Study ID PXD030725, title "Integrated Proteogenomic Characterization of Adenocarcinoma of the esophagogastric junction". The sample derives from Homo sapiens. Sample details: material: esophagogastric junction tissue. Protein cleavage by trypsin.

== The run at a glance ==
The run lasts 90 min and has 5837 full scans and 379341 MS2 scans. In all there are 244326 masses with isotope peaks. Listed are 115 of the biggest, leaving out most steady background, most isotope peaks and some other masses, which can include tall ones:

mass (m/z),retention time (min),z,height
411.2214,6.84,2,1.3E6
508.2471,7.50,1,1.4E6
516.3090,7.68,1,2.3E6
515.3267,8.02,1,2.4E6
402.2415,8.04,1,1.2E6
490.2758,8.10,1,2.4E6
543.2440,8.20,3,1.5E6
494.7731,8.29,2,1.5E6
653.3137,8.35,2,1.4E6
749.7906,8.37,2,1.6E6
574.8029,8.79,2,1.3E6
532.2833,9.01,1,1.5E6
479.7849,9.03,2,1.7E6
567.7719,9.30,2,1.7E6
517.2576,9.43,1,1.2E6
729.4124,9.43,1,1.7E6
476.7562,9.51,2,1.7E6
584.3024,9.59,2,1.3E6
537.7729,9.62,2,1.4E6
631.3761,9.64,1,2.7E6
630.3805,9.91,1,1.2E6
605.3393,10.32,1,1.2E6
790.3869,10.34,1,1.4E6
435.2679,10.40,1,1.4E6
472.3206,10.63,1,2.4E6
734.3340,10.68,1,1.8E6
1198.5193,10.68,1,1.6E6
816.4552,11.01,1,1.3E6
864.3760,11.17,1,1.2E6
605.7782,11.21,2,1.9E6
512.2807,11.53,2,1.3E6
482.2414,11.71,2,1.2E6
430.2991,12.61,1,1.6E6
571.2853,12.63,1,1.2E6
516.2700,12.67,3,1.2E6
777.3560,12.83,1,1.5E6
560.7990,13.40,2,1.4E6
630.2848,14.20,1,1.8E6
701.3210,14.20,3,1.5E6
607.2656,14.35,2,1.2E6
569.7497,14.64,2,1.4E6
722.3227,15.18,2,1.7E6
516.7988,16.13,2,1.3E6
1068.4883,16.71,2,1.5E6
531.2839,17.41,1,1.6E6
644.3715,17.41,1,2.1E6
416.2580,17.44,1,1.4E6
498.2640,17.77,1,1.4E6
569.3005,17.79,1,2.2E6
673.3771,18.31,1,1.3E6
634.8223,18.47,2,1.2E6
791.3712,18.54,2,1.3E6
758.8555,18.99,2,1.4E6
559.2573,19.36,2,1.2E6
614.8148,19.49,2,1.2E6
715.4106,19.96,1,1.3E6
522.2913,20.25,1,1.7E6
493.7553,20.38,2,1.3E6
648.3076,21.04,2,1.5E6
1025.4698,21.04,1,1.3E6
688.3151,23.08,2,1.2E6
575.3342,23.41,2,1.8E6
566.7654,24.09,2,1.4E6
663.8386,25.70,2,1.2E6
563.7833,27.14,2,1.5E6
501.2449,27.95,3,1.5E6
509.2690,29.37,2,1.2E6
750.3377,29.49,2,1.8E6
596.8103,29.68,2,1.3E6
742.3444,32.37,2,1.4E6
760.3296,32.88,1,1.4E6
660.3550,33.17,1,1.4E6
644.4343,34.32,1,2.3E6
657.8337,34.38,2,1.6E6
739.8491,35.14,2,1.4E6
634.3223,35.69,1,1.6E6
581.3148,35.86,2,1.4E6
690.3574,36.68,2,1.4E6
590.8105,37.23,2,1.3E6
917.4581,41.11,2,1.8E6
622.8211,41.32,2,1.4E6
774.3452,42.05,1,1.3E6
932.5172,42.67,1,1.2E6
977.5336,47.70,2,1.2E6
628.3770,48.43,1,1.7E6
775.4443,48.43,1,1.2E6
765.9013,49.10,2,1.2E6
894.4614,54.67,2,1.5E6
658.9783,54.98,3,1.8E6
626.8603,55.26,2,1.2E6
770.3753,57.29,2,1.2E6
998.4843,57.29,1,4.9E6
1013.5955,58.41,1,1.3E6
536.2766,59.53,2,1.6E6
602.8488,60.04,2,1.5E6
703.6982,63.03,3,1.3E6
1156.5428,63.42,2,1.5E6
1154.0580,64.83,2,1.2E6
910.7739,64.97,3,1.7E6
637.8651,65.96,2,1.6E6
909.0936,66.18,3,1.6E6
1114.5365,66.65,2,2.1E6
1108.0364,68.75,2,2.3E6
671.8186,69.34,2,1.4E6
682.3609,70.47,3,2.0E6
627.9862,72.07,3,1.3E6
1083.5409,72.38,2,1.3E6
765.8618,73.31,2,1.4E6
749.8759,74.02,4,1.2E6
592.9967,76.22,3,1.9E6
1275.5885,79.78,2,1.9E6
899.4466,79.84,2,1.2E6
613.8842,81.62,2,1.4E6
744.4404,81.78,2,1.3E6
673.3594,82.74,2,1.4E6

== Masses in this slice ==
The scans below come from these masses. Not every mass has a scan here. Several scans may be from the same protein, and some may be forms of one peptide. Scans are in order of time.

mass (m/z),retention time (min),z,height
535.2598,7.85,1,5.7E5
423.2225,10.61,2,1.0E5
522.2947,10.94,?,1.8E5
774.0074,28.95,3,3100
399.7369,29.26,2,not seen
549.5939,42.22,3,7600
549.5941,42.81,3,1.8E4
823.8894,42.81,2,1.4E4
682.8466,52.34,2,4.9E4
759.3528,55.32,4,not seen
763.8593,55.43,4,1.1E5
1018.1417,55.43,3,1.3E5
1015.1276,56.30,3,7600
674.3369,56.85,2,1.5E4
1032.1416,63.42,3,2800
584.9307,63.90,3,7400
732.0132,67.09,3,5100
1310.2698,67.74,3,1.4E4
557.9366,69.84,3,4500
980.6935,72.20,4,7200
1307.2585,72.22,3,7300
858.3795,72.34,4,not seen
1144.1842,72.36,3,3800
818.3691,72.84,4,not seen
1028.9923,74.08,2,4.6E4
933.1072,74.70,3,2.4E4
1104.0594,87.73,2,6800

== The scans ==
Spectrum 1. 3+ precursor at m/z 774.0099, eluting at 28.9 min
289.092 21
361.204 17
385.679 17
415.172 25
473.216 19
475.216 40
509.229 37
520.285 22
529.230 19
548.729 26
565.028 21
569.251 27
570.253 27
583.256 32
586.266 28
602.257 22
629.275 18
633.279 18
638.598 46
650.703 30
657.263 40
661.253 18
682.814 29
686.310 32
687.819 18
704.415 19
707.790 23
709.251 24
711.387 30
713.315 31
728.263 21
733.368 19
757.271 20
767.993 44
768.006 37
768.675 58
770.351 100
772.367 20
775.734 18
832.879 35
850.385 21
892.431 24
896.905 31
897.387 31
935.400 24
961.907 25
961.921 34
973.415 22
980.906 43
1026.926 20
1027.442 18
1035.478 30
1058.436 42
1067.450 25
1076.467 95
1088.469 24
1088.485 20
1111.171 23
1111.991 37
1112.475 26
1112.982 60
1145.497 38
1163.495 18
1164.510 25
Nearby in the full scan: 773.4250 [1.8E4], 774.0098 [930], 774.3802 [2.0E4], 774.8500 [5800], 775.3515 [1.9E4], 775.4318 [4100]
Annotation:
mz,ion
770.351,b7+
1076.467,y18++
1058.436,b9+
657.263,b6+
1145.497,y10-H2O+
1111.991,y19++
509.229,y9-NH3++
768.006,precursor-H2O+++
896.905,y15++
1067.450,y18-H2O++
733.368,y6+
629.275,a6+
1163.495,y10+
361.204,y3+
Shortlist:
- PATEEELC[Carbamidomethyl]QVEEGDKEDVDK: high
Protein: Aldehyde dehydrogenase 1A1 (ALDH1A1, P00352)

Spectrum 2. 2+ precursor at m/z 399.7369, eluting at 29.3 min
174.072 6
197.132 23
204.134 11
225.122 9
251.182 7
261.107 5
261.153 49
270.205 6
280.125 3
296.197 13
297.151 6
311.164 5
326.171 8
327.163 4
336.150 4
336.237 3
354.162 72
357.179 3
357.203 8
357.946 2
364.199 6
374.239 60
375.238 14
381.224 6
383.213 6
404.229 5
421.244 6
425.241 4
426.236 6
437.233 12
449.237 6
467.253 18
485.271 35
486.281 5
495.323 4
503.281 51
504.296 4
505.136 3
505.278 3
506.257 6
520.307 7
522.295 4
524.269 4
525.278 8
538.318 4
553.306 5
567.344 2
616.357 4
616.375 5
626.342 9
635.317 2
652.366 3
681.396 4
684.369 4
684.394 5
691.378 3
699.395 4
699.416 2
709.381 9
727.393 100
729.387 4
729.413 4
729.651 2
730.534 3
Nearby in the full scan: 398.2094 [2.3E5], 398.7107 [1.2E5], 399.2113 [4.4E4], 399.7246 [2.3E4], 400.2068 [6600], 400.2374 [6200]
Annotation:
mz,ion
374.239,y4+
503.281,y5+
261.153,y3+
485.271,y5-H2O+
296.197,b3+
204.134,y2+
326.171,int T[Dehydrated]LE
520.307,b5-H2O+
616.375,y6+
425.241,b4+
538.318,b5+
681.396,y7-H2O+
699.395,y7+
652.366,b7+
357.179,int ELGG
Shortlist:
- VT[Dehydrated]LELGGK: high
Protein: Aldehyde dehydrogenase 1A1 (ALDH1A1, P00352) (or a close relative)

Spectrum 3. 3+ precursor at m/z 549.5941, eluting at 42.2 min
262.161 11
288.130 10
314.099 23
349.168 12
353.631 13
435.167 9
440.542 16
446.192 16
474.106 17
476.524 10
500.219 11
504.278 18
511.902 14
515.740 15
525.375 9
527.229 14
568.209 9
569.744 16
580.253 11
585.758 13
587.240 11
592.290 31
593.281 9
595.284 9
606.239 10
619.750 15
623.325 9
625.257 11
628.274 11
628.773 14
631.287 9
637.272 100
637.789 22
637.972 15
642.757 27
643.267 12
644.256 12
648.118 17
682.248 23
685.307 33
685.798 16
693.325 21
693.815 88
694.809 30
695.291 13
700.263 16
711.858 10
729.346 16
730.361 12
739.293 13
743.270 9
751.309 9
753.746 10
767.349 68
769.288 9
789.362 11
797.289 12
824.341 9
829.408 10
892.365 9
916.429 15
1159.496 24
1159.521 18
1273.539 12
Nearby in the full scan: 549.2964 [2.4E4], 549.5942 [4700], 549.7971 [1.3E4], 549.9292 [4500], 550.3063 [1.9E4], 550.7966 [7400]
Annotation:
mz,ion
637.272,y11++
693.815,y12++
767.349,y13++
685.307,y12-NH3++
592.290,y6+
1159.496,y10+
729.346,y7+
511.902,y13+++
585.758,b9++
1273.539,y11+
580.253,y10++
568.209,int N[Deamidated]EWH
Shortlist:
- IFINN[Deamidated]EWHDSVSGK: high
Protein: Aldehyde dehydrogenase 1A1 (ALDH1A1, P00352)

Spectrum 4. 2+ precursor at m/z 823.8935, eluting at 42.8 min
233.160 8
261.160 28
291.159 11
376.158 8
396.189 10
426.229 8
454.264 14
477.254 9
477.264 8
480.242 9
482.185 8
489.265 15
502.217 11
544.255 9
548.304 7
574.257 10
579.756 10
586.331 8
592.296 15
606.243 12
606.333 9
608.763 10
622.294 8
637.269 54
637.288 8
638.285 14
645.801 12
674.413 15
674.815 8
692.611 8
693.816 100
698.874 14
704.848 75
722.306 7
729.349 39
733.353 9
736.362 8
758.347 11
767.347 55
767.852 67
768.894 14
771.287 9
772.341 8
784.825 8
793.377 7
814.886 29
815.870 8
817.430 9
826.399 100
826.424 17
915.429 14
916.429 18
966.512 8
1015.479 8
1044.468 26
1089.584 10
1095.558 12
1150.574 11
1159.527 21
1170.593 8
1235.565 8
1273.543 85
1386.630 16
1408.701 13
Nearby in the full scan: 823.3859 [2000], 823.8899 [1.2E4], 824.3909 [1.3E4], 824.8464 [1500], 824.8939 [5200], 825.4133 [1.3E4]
Same neutral mass as scan 3, at another charge. A modification may sit on another residue here, which would move the fragments between the two sites. Shared peaks include that scan's y6+, y7+, y11+, y11++, y12++ and y13++.
Annotation:
mz,ion
693.816,y12++
1273.543,y11+
767.852,y13++ iso1
767.347,y13++
637.269,y11++
729.349,y7+
814.886,precursor-H2O++
261.160,b2+
1044.468,y9+
1386.630,y12+
592.296,y6+
489.265,b4+
915.429,y8+
758.347,y13-H2O++
579.756,y10++
477.264,y5+
Shortlist:
- IFIN[Deamidated]NEWHDSVSGK: high
Protein: Aldehyde dehydrogenase 1A1 (ALDH1A1, P00352)

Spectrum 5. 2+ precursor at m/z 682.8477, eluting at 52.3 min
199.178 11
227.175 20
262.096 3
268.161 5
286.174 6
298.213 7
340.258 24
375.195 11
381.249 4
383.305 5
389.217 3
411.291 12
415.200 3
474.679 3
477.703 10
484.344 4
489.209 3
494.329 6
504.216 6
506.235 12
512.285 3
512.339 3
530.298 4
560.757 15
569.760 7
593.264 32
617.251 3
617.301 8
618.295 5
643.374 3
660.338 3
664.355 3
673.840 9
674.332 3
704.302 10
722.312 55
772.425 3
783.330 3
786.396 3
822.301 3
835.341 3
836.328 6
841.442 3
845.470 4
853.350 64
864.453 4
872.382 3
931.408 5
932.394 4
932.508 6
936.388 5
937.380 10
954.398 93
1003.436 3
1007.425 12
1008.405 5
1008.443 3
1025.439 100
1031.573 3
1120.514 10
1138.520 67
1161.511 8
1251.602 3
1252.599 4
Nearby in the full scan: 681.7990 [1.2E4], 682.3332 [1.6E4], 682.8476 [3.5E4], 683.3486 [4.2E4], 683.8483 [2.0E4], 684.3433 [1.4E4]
Annotation:
mz,ion
1025.439,y10+
954.398,y9+
1138.520,y11+
853.350,y8+
722.312,y7+
593.264,y6+
340.258,b3+
227.175,b2+
560.757,y11-H2O++
506.235,y5+
411.291,b4+
1007.425,y10-H2O+
199.178,a2+
375.195,y4+
937.380,y9-NH3+
477.703,y9++
704.302,y7-H2O+
1120.514,y11-H2O+
673.840,precursor-H2O++
617.301,y12-H2O++
298.213,int LLA
569.760,y11++
286.174,int LAT
836.328,y8-NH3+
494.329,b5-H2O+
504.216,y10-H2O++
1008.405,y10-NH3+
936.388,y9-H2O+
1252.599,y12+ iso1
484.344,a5+
674.332,precursor-NH3++
835.341,y8-H2O+
489.209,y5-NH3+
841.442,b8-H2O+
512.339,b5+
772.425,b7+
1251.602,y12+
Shortlist:
- LLLATMESMNGGK: very high
Protein: Aldehyde dehydrogenase 1A1 (ALDH1A1, P00352)

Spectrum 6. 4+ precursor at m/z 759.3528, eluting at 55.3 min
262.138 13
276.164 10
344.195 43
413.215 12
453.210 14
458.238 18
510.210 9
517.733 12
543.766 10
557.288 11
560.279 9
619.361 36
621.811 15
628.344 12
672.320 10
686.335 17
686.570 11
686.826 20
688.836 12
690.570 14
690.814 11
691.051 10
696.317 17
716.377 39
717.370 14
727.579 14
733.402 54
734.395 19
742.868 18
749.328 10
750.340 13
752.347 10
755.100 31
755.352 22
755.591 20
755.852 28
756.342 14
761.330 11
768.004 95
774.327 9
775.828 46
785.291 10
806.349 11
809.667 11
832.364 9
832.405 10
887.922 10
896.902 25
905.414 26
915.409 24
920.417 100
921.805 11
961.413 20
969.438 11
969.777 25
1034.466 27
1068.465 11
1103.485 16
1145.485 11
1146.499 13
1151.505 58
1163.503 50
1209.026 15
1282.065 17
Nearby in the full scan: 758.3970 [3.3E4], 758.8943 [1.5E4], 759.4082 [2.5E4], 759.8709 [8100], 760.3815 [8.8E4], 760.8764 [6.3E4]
Annotation:
mz,ion
920.417,y24+++
768.004,y20+++
1151.505,b20++
733.402,b6+
1163.503,y10+
775.828,y13++
344.195,int FPV
716.377,b6-NH3+
619.361,b5+
755.100,precursor-NH3++++
1034.466,y9+
905.414,y8+
896.902,y15++
969.777,y25+++ iso1
755.352,precursor-NH3++++ iso1
961.413,y16++
686.826,y12-H2O++
742.868,b13++
458.238,int PVFN
1282.065,y22++
686.335,b12++
621.811,b11++
453.210,y8++
262.138,y2+
1146.499,y10-NH3+
517.733,y9++
1145.485,y10-H2O+
557.288,b10++
969.438,y25+++
832.364,y14++
Shortlist:
- KFPVFNPAT[Dehydrated]EEELC[Carbamidomethyl]QVEEGDKEDVDK: low
- KFPVFNPATE[Dehydrated]EELC[Carbamidomethyl]QVEEGDKEDVDK: very low
Protein: Aldehyde dehydrogenase 1A1 (ALDH1A1, P00352)

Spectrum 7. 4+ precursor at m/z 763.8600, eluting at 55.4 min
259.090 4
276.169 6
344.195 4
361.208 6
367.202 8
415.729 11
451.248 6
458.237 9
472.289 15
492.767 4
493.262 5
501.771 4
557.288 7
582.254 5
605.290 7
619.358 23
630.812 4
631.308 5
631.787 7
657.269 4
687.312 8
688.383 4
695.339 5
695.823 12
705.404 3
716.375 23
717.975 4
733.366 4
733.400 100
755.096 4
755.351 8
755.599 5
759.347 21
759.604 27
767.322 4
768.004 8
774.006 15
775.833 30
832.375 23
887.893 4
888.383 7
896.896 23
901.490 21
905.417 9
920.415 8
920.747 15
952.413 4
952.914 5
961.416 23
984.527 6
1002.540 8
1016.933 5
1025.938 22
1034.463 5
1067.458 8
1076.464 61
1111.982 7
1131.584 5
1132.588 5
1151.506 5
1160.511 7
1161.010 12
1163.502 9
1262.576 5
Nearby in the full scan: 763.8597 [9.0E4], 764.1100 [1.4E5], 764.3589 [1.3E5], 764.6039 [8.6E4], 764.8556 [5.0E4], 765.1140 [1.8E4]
Compared with scan 1, the neutral mass is about 732.40 Da heavier. Shared peaks include scan 1's y3+, y6+, y10+, y15++, y18++ and y19++.
Annotation:
mz,ion
733.400,b6+
1076.464,y18++
775.833,y13++
759.604,precursor-NH3++++
716.375,b6-NH3+
896.896,y15++
961.416,y16++
832.375,y14++
619.358,b5+
1025.938,y17++
901.490,b8+
759.347,precursor-H2O++++
472.289,b4+
774.006,y20+++
1161.010,b20++ iso1
695.823,y12++
415.729,b7++
905.417,y8+
1163.502,y10+
458.237,int PVFN
1002.540,b9+
687.312,y12-NH3++
1067.458,y18-H2O++
367.202,b6++
888.383,y8-NH3+
1111.982,y19++
1160.511,b20++
631.787,y11++
557.288,b10-H2O++
451.248,b8++
361.208,y3+
984.527,b9-H2O+
276.169,b2+
952.914,y16-NH3++
631.308,b11++ iso1
1132.588,b10+ iso1
1016.933,y17-H2O++
1262.576,y11+
1151.506,b20-H2O++
695.339,b12++
1034.463,y9+
1131.584,b10+
582.254,y10++
493.262,b9-NH3++
501.771,b9++
344.195,int FPV
717.975,y18+++
952.413,y16-H2O++
887.893,y15-H2O++
657.269,int PATEEE
733.366,y6+
767.322,y13-NH3++
492.767,b9-H2O++
630.812,b11++
259.090,int EE
705.404,a6+
Shortlist:
- KFPVFNPATEEELC[Carbamidomethyl]QVEEGDKEDVDK: very high
Protein: Aldehyde dehydrogenase 1A1 (ALDH1A1, P00352)

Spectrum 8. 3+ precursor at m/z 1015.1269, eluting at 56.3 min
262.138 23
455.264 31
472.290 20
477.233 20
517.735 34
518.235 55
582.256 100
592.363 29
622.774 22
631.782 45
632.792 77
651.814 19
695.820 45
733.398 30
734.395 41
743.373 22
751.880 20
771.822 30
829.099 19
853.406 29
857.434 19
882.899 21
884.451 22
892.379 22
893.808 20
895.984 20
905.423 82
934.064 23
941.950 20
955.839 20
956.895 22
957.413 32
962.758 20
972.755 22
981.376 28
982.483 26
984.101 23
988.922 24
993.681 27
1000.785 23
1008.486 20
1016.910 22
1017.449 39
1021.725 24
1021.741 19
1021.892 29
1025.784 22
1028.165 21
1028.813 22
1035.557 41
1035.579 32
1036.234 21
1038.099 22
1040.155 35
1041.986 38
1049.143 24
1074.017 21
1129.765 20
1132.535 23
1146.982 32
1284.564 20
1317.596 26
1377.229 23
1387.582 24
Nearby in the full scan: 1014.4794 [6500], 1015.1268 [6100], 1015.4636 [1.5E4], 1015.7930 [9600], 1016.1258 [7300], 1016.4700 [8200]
Annotation:
mz,ion
582.256,y10++
905.423,y8+
631.782,y11++
695.820,y12++
1017.449,y9-NH3+
517.735,y9++
1146.982,b20-H2O++
455.264,b4-NH3+
733.398,b6+
262.138,y2+
743.373,b13-NH3++
884.451,b8-NH3+
892.379,y15++
622.774,y11-H2O++
956.895,y16++
882.899,b15-NH3++
1284.564,b22++
751.880,b13++
472.290,b4+
Shortlist:
- KFPVFNPATEEELC[Trioxidation]QVEEGDKEDVDK: very low
Protein: Aldehyde dehydrogenase 1A1 (ALDH1A1, P00352), if the peptide is right

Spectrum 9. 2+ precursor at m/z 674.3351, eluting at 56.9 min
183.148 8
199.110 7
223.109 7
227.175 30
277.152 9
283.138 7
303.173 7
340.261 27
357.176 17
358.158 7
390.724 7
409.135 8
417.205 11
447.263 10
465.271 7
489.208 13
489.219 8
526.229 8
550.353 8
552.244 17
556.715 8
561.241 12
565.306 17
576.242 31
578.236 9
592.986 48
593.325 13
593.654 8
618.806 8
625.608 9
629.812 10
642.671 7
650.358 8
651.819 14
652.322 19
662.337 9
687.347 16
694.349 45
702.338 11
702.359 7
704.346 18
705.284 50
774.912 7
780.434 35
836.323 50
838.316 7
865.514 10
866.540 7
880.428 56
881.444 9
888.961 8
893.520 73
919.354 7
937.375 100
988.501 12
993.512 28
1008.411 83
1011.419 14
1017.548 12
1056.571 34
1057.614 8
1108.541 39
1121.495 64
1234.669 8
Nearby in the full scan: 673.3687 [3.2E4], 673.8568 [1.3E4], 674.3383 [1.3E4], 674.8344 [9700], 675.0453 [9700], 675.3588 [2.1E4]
Compared with scan 5, the neutral mass is about 17.03 Da lighter. Recurring here: that scan's b2+ and b3+. Shifted by that mass: that scan's y5+ to 489.208, y6+ to 576.242, y7+ to 705.284, y8+ to 836.323, y9+ to 937.375.
Annotation:
mz,ion
937.375,y9+
1008.411,y10+
1121.495,y11+
705.284,y7+
836.323,y8+
576.242,y6+
227.175,b2+
340.261,b3+
552.244,y11-H2O++
489.208,y5+
561.241,y11++
919.354,y9-H2O+
Shortlist:
- LLLATMESMN[Ammonia-loss]GGK: moderate
Protein: Aldehyde dehydrogenase 1A1 (ALDH1A1, P00352), if the peptide is right

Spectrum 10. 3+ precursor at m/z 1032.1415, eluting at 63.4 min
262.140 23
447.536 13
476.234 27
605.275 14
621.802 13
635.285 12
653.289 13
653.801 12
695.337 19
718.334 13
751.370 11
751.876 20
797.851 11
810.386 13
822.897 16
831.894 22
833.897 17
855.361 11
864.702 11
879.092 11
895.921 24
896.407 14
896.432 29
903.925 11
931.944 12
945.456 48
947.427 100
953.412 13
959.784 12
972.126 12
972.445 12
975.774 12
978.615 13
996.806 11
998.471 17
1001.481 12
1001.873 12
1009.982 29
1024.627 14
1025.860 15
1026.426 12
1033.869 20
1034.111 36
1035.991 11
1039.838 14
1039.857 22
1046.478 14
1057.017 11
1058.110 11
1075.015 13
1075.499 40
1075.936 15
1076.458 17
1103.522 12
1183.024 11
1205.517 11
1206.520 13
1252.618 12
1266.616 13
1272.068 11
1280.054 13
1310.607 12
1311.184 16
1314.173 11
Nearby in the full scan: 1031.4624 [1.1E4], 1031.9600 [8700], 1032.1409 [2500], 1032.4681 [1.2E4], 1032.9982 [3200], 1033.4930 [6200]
Annotation:
mz,ion
947.427,y8+
945.456,b16++
1009.982,b17++
476.234,y4+
895.921,b15++
262.140,y2+
831.894,b14++
751.876,b13++
695.337,b12++
1076.458,y9+
822.897,b14-H2O++
605.275,y5+
1206.520,y10+ iso1
621.802,b11-H2O++
1205.517,y10+
Shortlist:
- KFPVFNPATEEELC[Carbamidomethyl]QVEEGDK[Acetyl]EDVDK: low
Protein: Aldehyde dehydrogenase 1A1 (ALDH1A1, P00352), if the peptide is right

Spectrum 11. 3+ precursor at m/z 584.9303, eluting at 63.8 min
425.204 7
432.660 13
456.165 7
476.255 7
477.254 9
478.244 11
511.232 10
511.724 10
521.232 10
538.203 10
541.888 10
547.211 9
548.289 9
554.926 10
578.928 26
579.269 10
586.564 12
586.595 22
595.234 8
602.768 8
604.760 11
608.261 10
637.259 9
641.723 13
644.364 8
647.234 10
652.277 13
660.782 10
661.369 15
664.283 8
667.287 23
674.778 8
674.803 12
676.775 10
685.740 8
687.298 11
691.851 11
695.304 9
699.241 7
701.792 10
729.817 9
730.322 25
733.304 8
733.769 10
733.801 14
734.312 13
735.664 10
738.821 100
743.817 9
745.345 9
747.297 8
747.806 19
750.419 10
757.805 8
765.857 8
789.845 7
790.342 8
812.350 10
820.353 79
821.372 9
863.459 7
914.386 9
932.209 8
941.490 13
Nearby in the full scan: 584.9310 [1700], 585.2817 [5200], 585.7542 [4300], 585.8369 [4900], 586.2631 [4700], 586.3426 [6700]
Annotation:
mz,ion
738.821,y13++
820.353,y14++
578.928,precursor-H2O+++
730.322,y13-NH3++
661.369,y6+
579.269,precursor-NH3+++
521.232,y9++
548.289,y5+
695.304,y12++
477.254,y4+
729.817,y13-H2O++
602.768,y10++
Shortlist:
- LYSNAYLNDLAGC[Carbamidomethyl]IK, carrying a calcium ion in place of two protons (+37.947 Da) at an undetermined site: high
Protein: Aldehyde dehydrogenase 1A1 (ALDH1A1, P00352)

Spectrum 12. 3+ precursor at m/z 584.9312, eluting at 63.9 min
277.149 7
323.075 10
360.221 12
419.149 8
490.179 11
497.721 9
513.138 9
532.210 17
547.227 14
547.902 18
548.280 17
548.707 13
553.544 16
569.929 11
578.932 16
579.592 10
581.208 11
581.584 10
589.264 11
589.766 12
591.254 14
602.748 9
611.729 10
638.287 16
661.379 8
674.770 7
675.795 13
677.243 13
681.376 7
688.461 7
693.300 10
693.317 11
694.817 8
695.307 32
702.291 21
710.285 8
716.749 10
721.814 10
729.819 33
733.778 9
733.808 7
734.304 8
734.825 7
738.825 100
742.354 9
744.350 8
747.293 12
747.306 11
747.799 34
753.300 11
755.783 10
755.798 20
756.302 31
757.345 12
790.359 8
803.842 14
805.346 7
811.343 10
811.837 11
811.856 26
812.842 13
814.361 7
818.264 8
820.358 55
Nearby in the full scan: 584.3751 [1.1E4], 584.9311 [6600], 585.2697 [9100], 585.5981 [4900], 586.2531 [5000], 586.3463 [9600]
Annotation:
mz,ion
738.825,y13++
820.358,y14++
729.819,y13-H2O++
695.307,y12++
548.280,y5+
638.287,y11++
578.932,precursor-H2O+++
811.837,y14-NH3++
811.343,y14-H2O++
661.379,y6+
277.149,b2+
Shortlist:
- LYSNAYLNDLAGC[Carbamidomethyl]IK, carrying a calcium ion in place of two protons (+37.947 Da) at an undetermined site: very low
Protein: Aldehyde dehydrogenase 1A1 (ALDH1A1, P00352), if the peptide is right

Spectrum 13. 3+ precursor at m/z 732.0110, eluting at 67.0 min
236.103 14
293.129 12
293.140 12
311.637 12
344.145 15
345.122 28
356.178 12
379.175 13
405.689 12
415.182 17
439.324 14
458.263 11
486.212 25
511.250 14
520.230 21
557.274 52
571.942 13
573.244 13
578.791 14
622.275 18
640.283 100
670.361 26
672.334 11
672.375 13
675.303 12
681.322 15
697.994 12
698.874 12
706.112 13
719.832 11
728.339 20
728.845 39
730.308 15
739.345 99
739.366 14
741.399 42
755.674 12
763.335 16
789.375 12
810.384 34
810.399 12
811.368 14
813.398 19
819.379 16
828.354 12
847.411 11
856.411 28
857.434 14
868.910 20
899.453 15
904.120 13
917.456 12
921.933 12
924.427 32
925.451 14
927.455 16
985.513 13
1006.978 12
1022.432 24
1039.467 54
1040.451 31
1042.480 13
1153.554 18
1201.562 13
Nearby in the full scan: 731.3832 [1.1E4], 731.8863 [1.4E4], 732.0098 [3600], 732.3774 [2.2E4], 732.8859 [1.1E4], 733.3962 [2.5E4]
Annotation:
mz,ion
640.283,y5+
739.345,y6+
1039.467,y9+
557.274,b5+
741.399,b7+
810.384,y7+
924.427,y8+
856.411,b8+
345.122,b3+
670.361,b6+
1022.432,y9-NH3+
520.230,y9++
868.910,y16++
622.275,y5-H2O+
415.182,int DADL
927.455,b9+
819.379,y15++
344.145,int DLD
925.451,y17++
1042.480,b10+
311.637,y5-H2O++
293.140,y2+
Shortlist:
- SPC[Carbamidomethyl]IVLADADLDNAVEFAHH: very high
Protein: Aldehyde dehydrogenase 1A1 (ALDH1A1, P00352)

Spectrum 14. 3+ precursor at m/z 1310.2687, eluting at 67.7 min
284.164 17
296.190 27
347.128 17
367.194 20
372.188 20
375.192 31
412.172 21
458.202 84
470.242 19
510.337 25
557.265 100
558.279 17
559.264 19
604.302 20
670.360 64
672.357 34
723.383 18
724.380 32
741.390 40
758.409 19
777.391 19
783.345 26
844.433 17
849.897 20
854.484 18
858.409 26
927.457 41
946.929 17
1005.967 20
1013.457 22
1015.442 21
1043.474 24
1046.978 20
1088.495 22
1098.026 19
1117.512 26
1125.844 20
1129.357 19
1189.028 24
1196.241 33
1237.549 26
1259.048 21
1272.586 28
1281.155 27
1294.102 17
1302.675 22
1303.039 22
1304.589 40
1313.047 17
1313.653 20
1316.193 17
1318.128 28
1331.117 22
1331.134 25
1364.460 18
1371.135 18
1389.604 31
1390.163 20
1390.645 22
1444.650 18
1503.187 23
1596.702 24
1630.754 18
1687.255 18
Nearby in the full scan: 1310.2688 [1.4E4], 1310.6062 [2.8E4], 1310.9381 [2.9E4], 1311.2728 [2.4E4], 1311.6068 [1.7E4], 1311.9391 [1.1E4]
Against scan 13, the neutral mass is about 1734.77 Da heavier. The peaks in common include that scan's b5+, b6+, b7+ and b9+.
Annotation:
mz,ion
557.265,b5+
458.202,b4+
670.360,b6+
927.457,b9+
741.390,b7+
1304.589,precursor-NH3+++
1237.549,y21++
1088.495,b20++
1390.163,b25++
470.242,int PC[Carbamidomethyl]IV
723.383,b7-H2O+
Shortlist:
- SPC[Carbamidomethyl]IVLADADLDNAVEFAHHGVFYHQGQC[Carbamidomethyl]C[Carbamidomethyl]IAASR: low
Protein: Aldehyde dehydrogenase 1A1 (ALDH1A1, P00352), if the peptide is right

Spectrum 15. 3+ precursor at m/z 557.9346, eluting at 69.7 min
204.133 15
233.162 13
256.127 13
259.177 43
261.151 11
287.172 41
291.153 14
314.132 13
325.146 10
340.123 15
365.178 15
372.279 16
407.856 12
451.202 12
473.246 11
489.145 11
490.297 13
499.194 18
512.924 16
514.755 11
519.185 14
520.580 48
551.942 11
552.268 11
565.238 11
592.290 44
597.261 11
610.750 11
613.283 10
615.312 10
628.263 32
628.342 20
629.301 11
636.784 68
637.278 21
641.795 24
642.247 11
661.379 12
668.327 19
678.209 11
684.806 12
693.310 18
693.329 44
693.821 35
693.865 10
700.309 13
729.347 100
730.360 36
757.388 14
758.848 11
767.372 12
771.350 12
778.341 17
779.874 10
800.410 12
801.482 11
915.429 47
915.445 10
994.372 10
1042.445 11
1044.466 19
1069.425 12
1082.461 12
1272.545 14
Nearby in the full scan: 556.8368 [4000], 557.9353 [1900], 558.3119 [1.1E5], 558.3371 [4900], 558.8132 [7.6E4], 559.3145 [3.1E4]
Compared with scan 4, the neutral mass is about 25.01 Da heavier. Recurring here: that scan's y6+, y7+, y8+ and y9+.
Annotation:
mz,ion
729.347,y7+
636.784,y11++
915.429,y8+
693.329,y12++
592.290,y6+
259.177,a2+
287.172,b2+
628.263,y11-NH3++
641.795,b10++
628.342,b5+
1044.466,y9+
340.123,int HDS
204.133,y2+
365.178,y7++
1272.545,y11+
757.388,b6+
684.806,y12-NH3++
552.268,precursor-NH3+++
551.942,precursor-H2O+++
Shortlist:
- [Delta:H(2)C(2)]-IFINNEWHDSVSGK: moderate
Protein: Aldehyde dehydrogenase 1A1 (ALDH1A1, P00352), if the peptide is right

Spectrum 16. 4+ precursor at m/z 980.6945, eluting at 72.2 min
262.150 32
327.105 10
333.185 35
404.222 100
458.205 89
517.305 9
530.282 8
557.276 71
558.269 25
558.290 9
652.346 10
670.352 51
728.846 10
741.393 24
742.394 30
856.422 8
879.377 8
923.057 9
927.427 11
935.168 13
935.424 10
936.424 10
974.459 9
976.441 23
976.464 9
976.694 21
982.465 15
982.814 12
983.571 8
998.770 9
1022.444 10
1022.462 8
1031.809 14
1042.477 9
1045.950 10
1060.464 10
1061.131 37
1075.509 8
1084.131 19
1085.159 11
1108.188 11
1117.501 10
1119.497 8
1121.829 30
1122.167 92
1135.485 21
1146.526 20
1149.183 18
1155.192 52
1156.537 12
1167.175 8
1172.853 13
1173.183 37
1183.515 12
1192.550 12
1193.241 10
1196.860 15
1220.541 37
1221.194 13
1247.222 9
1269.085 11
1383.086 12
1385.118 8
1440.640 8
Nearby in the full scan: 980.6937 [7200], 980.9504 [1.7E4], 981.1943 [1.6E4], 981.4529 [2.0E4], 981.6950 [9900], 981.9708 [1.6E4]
Annotation:
mz,ion
404.222,y4+
1122.167,y30+++ iso1
458.205,b4+
557.276,b5+
670.352,b6+
1173.183,b31+++ iso1
333.185,y3+
262.150,y2+
1121.829,y30+++
741.393,b7+
976.441,precursor-NH3++++
976.694,precursor-NH3++++ iso1
1084.131,y29+++
1172.853,b31+++
1383.086,y24++
1192.550,y32+++
1183.515,y20++
652.346,b6-H2O+
1060.464,y28+++
517.305,y5+
1042.477,b10+
856.422,b8+
Shortlist:
- SPC[Carbamidomethyl]IVLADADLDNAVEFAHHGVFYHQGQC[Trioxidation]C[Carbamidomethyl]IAASR: very low
Protein: Aldehyde dehydrogenase 1A1 (ALDH1A1, P00352), if the peptide is right

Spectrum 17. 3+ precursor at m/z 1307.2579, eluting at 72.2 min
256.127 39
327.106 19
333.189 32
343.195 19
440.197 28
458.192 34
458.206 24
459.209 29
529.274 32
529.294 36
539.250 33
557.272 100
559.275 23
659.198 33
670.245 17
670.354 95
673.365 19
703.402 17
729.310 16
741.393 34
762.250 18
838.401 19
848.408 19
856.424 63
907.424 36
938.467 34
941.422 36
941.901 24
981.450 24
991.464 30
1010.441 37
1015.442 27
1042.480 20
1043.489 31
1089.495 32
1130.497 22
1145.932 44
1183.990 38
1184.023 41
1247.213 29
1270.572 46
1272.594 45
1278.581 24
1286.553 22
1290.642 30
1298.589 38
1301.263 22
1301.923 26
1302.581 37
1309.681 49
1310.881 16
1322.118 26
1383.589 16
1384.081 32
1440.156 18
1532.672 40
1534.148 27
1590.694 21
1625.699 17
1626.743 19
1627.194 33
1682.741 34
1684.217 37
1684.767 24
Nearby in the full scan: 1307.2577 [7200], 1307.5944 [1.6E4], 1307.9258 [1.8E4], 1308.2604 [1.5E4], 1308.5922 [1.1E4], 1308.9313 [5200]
Annotation:
mz,ion
557.272,b5+
670.354,b6+
856.424,b8+
1532.672,y27++
941.422,y16++
741.393,b7+
333.189,y3+
440.197,b4-H2O+
458.206,b4+
1301.263,precursor-H2O+++
1042.480,b10+
343.195,int IAAS
838.401,b8-H2O+
327.106,b3-H2O+
1626.743,b29++
1625.699,y29++
Shortlist:
- SPC[Carbamidomethyl]IVLADADLDNAVEFAHHGVFYHQGQC[Carbamidomethyl]C[Trioxidation]IAASR: very low
Protein: Aldehyde dehydrogenase 1A1 (ALDH1A1, P00352), if the peptide is right

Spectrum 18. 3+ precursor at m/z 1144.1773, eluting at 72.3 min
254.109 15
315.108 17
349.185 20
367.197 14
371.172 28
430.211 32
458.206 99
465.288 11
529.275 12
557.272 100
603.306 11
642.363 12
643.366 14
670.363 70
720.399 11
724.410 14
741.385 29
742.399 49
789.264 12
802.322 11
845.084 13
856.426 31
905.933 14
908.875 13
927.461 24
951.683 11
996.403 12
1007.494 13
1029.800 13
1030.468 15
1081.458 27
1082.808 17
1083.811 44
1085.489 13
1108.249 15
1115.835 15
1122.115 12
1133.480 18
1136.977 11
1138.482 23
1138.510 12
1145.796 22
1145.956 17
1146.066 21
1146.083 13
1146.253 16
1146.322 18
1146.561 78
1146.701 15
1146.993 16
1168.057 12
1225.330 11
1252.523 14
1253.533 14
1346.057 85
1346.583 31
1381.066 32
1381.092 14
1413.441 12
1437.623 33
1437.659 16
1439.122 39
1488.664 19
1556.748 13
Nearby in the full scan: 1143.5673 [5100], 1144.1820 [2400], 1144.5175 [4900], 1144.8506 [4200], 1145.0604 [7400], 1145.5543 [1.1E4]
Relative to scan 13, this peptide measures about 1236.50 Da heavier. Recurring here: scan 13's b5+, b6+, b7+, b8+ and b9+. Shifted by that mass, divided by the ion's charge: that scan's y9++ to 1138.482 (y19++ here), y15++ to 1437.623 (y25++ here).
Annotation:
mz,ion
557.272,b5+
458.206,b4+
670.363,b6+
1437.623,y25++
430.211,a4+
856.426,b8+
741.385,b7+
371.172,int PC[Carbamidomethyl]I
927.461,b9+
1138.482,y19++
1082.808,y28+++
1437.659,b14-H2O+
1381.092,y24++
1252.523,y21++
642.363,a6+
789.264,y6+
1138.510,precursor-NH3+++
Shortlist:
- SPC[Carbamidomethyl]IVLADADLDNAVEFAHHGVFYHQGQC[Carbamidomethyl]C[Carbamidomethyl]: high
Protein: Aldehyde dehydrogenase 1A1 (ALDH1A1, P00352)

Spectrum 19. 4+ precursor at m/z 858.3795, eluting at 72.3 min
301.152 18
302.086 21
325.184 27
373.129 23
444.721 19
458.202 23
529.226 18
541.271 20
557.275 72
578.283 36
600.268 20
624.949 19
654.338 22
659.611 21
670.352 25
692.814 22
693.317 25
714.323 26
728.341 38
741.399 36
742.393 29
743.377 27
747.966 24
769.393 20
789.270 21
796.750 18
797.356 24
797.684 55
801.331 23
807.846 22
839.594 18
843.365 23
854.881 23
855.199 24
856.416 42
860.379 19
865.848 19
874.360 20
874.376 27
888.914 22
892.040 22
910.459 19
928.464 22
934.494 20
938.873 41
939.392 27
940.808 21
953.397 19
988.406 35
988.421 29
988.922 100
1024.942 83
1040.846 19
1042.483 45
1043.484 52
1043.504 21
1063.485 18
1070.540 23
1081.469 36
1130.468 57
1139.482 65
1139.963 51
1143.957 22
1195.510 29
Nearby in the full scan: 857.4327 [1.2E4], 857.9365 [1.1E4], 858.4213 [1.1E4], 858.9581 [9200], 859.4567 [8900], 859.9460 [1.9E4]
The same neutral mass as scan 18, at another charge and at about the same time. Recurring here: that scan's b4+, b5+, b6+, b7+, b8+ and y6+.
Annotation:
mz,ion
557.275,b5+
1043.484,b10+ iso1
1042.483,b10+
856.416,b8+
938.873,y15++
741.399,b7+
988.421,y16++
670.352,b6+
458.202,b4+
789.270,y6+
874.360,y14++
865.848,y14-NH3++
Shortlist:
- SPC[Carbamidomethyl]IVLADADLDNAVEFAHHGVFYHQGQC[Carbamidomethyl]C[Carbamidomethyl]: high
Protein: Aldehyde dehydrogenase 1A1 (ALDH1A1, P00352)

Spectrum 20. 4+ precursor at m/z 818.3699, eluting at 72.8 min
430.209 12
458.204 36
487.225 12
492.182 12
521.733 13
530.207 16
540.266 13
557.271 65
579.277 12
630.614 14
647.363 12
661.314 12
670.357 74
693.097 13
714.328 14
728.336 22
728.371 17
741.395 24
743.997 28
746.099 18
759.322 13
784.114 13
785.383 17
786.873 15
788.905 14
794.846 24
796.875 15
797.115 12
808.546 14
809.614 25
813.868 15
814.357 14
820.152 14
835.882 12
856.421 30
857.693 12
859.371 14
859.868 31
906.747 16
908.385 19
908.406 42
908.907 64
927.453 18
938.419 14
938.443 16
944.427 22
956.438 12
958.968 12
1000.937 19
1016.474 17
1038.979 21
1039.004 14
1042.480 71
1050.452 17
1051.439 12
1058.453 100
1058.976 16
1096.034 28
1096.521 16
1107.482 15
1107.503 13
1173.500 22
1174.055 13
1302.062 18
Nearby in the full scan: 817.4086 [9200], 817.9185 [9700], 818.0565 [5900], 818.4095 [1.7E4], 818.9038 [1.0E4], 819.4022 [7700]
Against scan 19, this peptide measures about 160.04 Da lighter. Shared peaks include that scan's b4+, b5+, b6+, b7+, b8+ and b10+. Moved by the same mass, divided by the ion's charge: scan 19's y16++ to 908.406 (y15++ here).
Annotation:
mz,ion
1058.453,y18++
670.357,b6+
1042.480,b10+
557.271,b5+
908.907,y15++ iso1
908.406,y15++
458.204,b4+
856.421,b8+
741.395,b7+
1000.937,y17++
927.453,b9+
813.868,precursor-H2O++++
938.419,y25+++
492.182,y4+
430.209,a4+
Shortlist:
- SPC[Carbamidomethyl]IVLADADLDNAVEFAHHGVFYHQGQC[Carbamidomethyl]: high
Protein: Aldehyde dehydrogenase 1A1 (ALDH1A1, P00352)

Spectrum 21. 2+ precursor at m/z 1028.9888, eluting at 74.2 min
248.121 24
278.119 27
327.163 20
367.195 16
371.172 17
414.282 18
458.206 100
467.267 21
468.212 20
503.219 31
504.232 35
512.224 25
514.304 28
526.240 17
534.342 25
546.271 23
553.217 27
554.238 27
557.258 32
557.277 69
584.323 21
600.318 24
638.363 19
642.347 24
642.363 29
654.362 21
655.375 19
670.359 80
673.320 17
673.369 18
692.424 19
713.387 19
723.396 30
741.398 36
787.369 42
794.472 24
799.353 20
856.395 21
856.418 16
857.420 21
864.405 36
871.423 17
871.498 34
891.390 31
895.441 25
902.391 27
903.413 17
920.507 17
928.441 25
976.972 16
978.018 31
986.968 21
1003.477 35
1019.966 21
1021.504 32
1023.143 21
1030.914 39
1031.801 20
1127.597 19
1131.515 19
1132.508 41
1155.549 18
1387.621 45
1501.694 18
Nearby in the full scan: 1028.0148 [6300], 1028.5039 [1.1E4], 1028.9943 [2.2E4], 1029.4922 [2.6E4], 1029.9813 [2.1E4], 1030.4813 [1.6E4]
Against scan 13, the neutral mass is about 137.05 Da lighter. Recurring here: that scan's b5+, b6+, b7+ and b8+. Shifted by that mass: scan 13's y7+ to 673.320 (y6+ here), y8+ to 787.369 (y7+ here).
Annotation:
mz,ion
458.206,b4+
670.359,b6+
557.277,b5+
1387.621,y13+
787.369,y7+
741.398,b7+
503.219,y4+
723.396,b7-H2O+
642.363,a6+
902.391,y8+
928.441,y17-NH3++
1019.966,precursor-H2O++
654.362,int PC[Carbamidomethyl]IVLA
1155.549,b11+
371.172,int PC[Carbamidomethyl]I
673.320,y6+
976.972,y18-NH3++
856.418,b8+
Shortlist:
- SPC[Carbamidomethyl]IVLADADLDNAVEFAH: very high
Protein: Aldehyde dehydrogenase 1A1 (ALDH1A1, P00352)

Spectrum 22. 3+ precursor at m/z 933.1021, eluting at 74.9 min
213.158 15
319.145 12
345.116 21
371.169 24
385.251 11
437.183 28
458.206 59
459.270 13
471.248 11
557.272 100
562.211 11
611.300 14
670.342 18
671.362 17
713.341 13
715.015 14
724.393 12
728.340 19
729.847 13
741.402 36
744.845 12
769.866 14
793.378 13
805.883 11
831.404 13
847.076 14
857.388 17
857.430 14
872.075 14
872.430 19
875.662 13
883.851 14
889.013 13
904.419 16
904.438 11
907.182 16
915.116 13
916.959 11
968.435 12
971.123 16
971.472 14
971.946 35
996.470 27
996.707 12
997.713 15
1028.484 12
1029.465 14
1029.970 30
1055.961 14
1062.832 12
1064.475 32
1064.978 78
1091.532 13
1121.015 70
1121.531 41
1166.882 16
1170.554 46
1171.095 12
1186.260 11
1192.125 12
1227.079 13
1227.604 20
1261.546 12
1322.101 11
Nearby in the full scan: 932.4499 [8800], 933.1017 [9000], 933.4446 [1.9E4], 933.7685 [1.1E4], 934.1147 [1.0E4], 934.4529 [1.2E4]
Against scan 20, this peptide measures about 473.17 Da lighter. Shared peaks include scan 20's b4+, b5+ and b7+.
Annotation:
mz,ion
557.272,b5+
1064.978,y19++ iso1
1121.015,y20++
458.206,b4+
1170.554,y21++
741.402,b7+
1064.475,y19++
1055.961,y19-NH3++
1227.079,y22++
Shortlist:
- SPC[Carbamidomethyl]IVLADADLDNAVEFAHHGVFYH: high
Protein: Aldehyde dehydrogenase 1A1 (ALDH1A1, P00352)

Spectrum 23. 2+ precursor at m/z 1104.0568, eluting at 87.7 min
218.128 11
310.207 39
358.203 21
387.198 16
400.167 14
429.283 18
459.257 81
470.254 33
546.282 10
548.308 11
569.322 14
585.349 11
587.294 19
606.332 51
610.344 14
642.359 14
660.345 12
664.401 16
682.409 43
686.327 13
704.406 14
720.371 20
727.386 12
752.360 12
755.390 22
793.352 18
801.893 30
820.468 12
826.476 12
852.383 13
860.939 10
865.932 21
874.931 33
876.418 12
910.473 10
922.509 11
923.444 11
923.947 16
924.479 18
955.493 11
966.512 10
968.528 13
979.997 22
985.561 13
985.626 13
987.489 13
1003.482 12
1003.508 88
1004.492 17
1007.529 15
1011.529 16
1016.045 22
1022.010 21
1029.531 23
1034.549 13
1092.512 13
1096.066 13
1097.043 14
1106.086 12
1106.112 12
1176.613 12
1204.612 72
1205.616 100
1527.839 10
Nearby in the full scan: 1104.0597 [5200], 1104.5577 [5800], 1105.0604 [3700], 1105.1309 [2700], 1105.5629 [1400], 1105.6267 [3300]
Annotation:
mz,ion
1205.616,b11+ iso1
1003.508,y8+
459.257,y4+
1204.612,b11+
606.332,y5+
874.931,b15++
1029.531,b18++
979.997,b17++
865.932,b15-H2O++
720.371,y6+
793.352,b7+
923.947,b16++ iso1
1176.613,a11+
923.444,b16++
Shortlist:
- HEPIGVC[Carbamidomethyl]GQIIPWNFPLVM: high
Protein: Aldehyde dehydrogenase 1A1 (ALDH1A1, P00352)

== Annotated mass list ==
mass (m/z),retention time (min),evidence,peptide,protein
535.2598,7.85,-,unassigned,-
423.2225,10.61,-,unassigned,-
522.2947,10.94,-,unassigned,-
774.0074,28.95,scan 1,PATEEELC[Carbamidomethyl]QVEEGDKEDVDK,ALDH1A1
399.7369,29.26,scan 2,VT[Dehydrated]LELGGK,ALDH1A1 (or a close relative)
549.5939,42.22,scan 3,IFINN[Deamidated]EWHDSVSGK,ALDH1A1
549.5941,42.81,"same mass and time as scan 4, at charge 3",IFIN[Deamidated]NEWHDSVSGK,ALDH1A1
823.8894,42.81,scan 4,IFIN[Deamidated]NEWHDSVSGK,ALDH1A1
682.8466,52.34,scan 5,LLLATMESMNGGK,ALDH1A1
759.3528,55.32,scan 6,KFPVFNPAT[Dehydrated]EEELC[Carbamidomethyl]QVEEGDKEDVDK (site uncertain),ALDH1A1
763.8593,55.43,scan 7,KFPVFNPATEEELC[Carbamidomethyl]QVEEGDKEDVDK,ALDH1A1
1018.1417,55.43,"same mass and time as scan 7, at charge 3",KFPVFNPATEEELC[Carbamidomethyl]QVEEGDKEDVDK,ALDH1A1
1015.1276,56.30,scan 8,KFPVFNPATEEELC[Trioxidation]QVEEGDKEDVDK (only a guess),"ALDH1A1, if the peptide is right"
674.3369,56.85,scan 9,LLLATMESMN[Ammonia-loss]GGK (uncertain),"ALDH1A1, if the peptide is right"
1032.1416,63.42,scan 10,KFPVFNPATEEELC[Carbamidomethyl]QVEEGDK[Acetyl]EDVDK (only a guess),"ALDH1A1, if the peptide is right"
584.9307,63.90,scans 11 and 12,LYSNAYLNDLAGC[Carbamidomethyl]IK with a calcium ion in place of two protons (+37.947 Da); the site is not settled,ALDH1A1
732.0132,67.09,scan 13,SPC[Carbamidomethyl]IVLADADLDNAVEFAHH,ALDH1A1
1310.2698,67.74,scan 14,SPC[Carbamidomethyl]IVLADADLDNAVEFAHHGVFYHQGQC[Carbamidomethyl]C[Carbamidomethyl]IAASR (uncertain),"ALDH1A1, if the peptide is right"
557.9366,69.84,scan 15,[Delta:H(2)C(2)]-IFINNEWHDSVSGK (uncertain),"ALDH1A1, if the peptide is right"
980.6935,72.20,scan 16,SPC[Carbamidomethyl]IVLADADLDNAVEFAHHGVFYHQGQC[Trioxidation]C[Carbamidomethyl]IAASR (only a guess),"ALDH1A1, if the peptide is right"
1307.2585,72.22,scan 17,SPC[Carbamidomethyl]IVLADADLDNAVEFAHHGVFYHQGQC[Carbamidomethyl]C[Trioxidation]IAASR (only a guess),"ALDH1A1, if the peptide is right"
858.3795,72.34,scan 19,SPC[Carbamidomethyl]IVLADADLDNAVEFAHHGVFYHQGQC[Carbamidomethyl]C[Carbamidomethyl],ALDH1A1
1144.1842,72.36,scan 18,SPC[Carbamidomethyl]IVLADADLDNAVEFAHHGVFYHQGQC[Carbamidomethyl]C[Carbamidomethyl],ALDH1A1
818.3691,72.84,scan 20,SPC[Carbamidomethyl]IVLADADLDNAVEFAHHGVFYHQGQC[Carbamidomethyl],ALDH1A1
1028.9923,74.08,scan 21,SPC[Carbamidomethyl]IVLADADLDNAVEFAH,ALDH1A1
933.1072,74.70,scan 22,SPC[Carbamidomethyl]IVLADADLDNAVEFAHHGVFYH,ALDH1A1
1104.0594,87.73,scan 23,HEPIGVC[Carbamidomethyl]GQIIPWNFPLVM,ALDH1A1

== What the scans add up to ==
- Scans 1, 2, 3, 4, 5, 6, 7, 11, 13, 18, 19, 20, 21, 22 and 23: 12 peptides of Aldehyde dehydrogenase 1A1 (ALDH1A1, P00352). These scans cover residues 23-62, 101-128, 157-175 and 266-303 of its 501 residues. 1 of the peptides could also come from a close relative. Scans 8, 9, 10, 12, 14, 15, 16 and 17 may belong here too.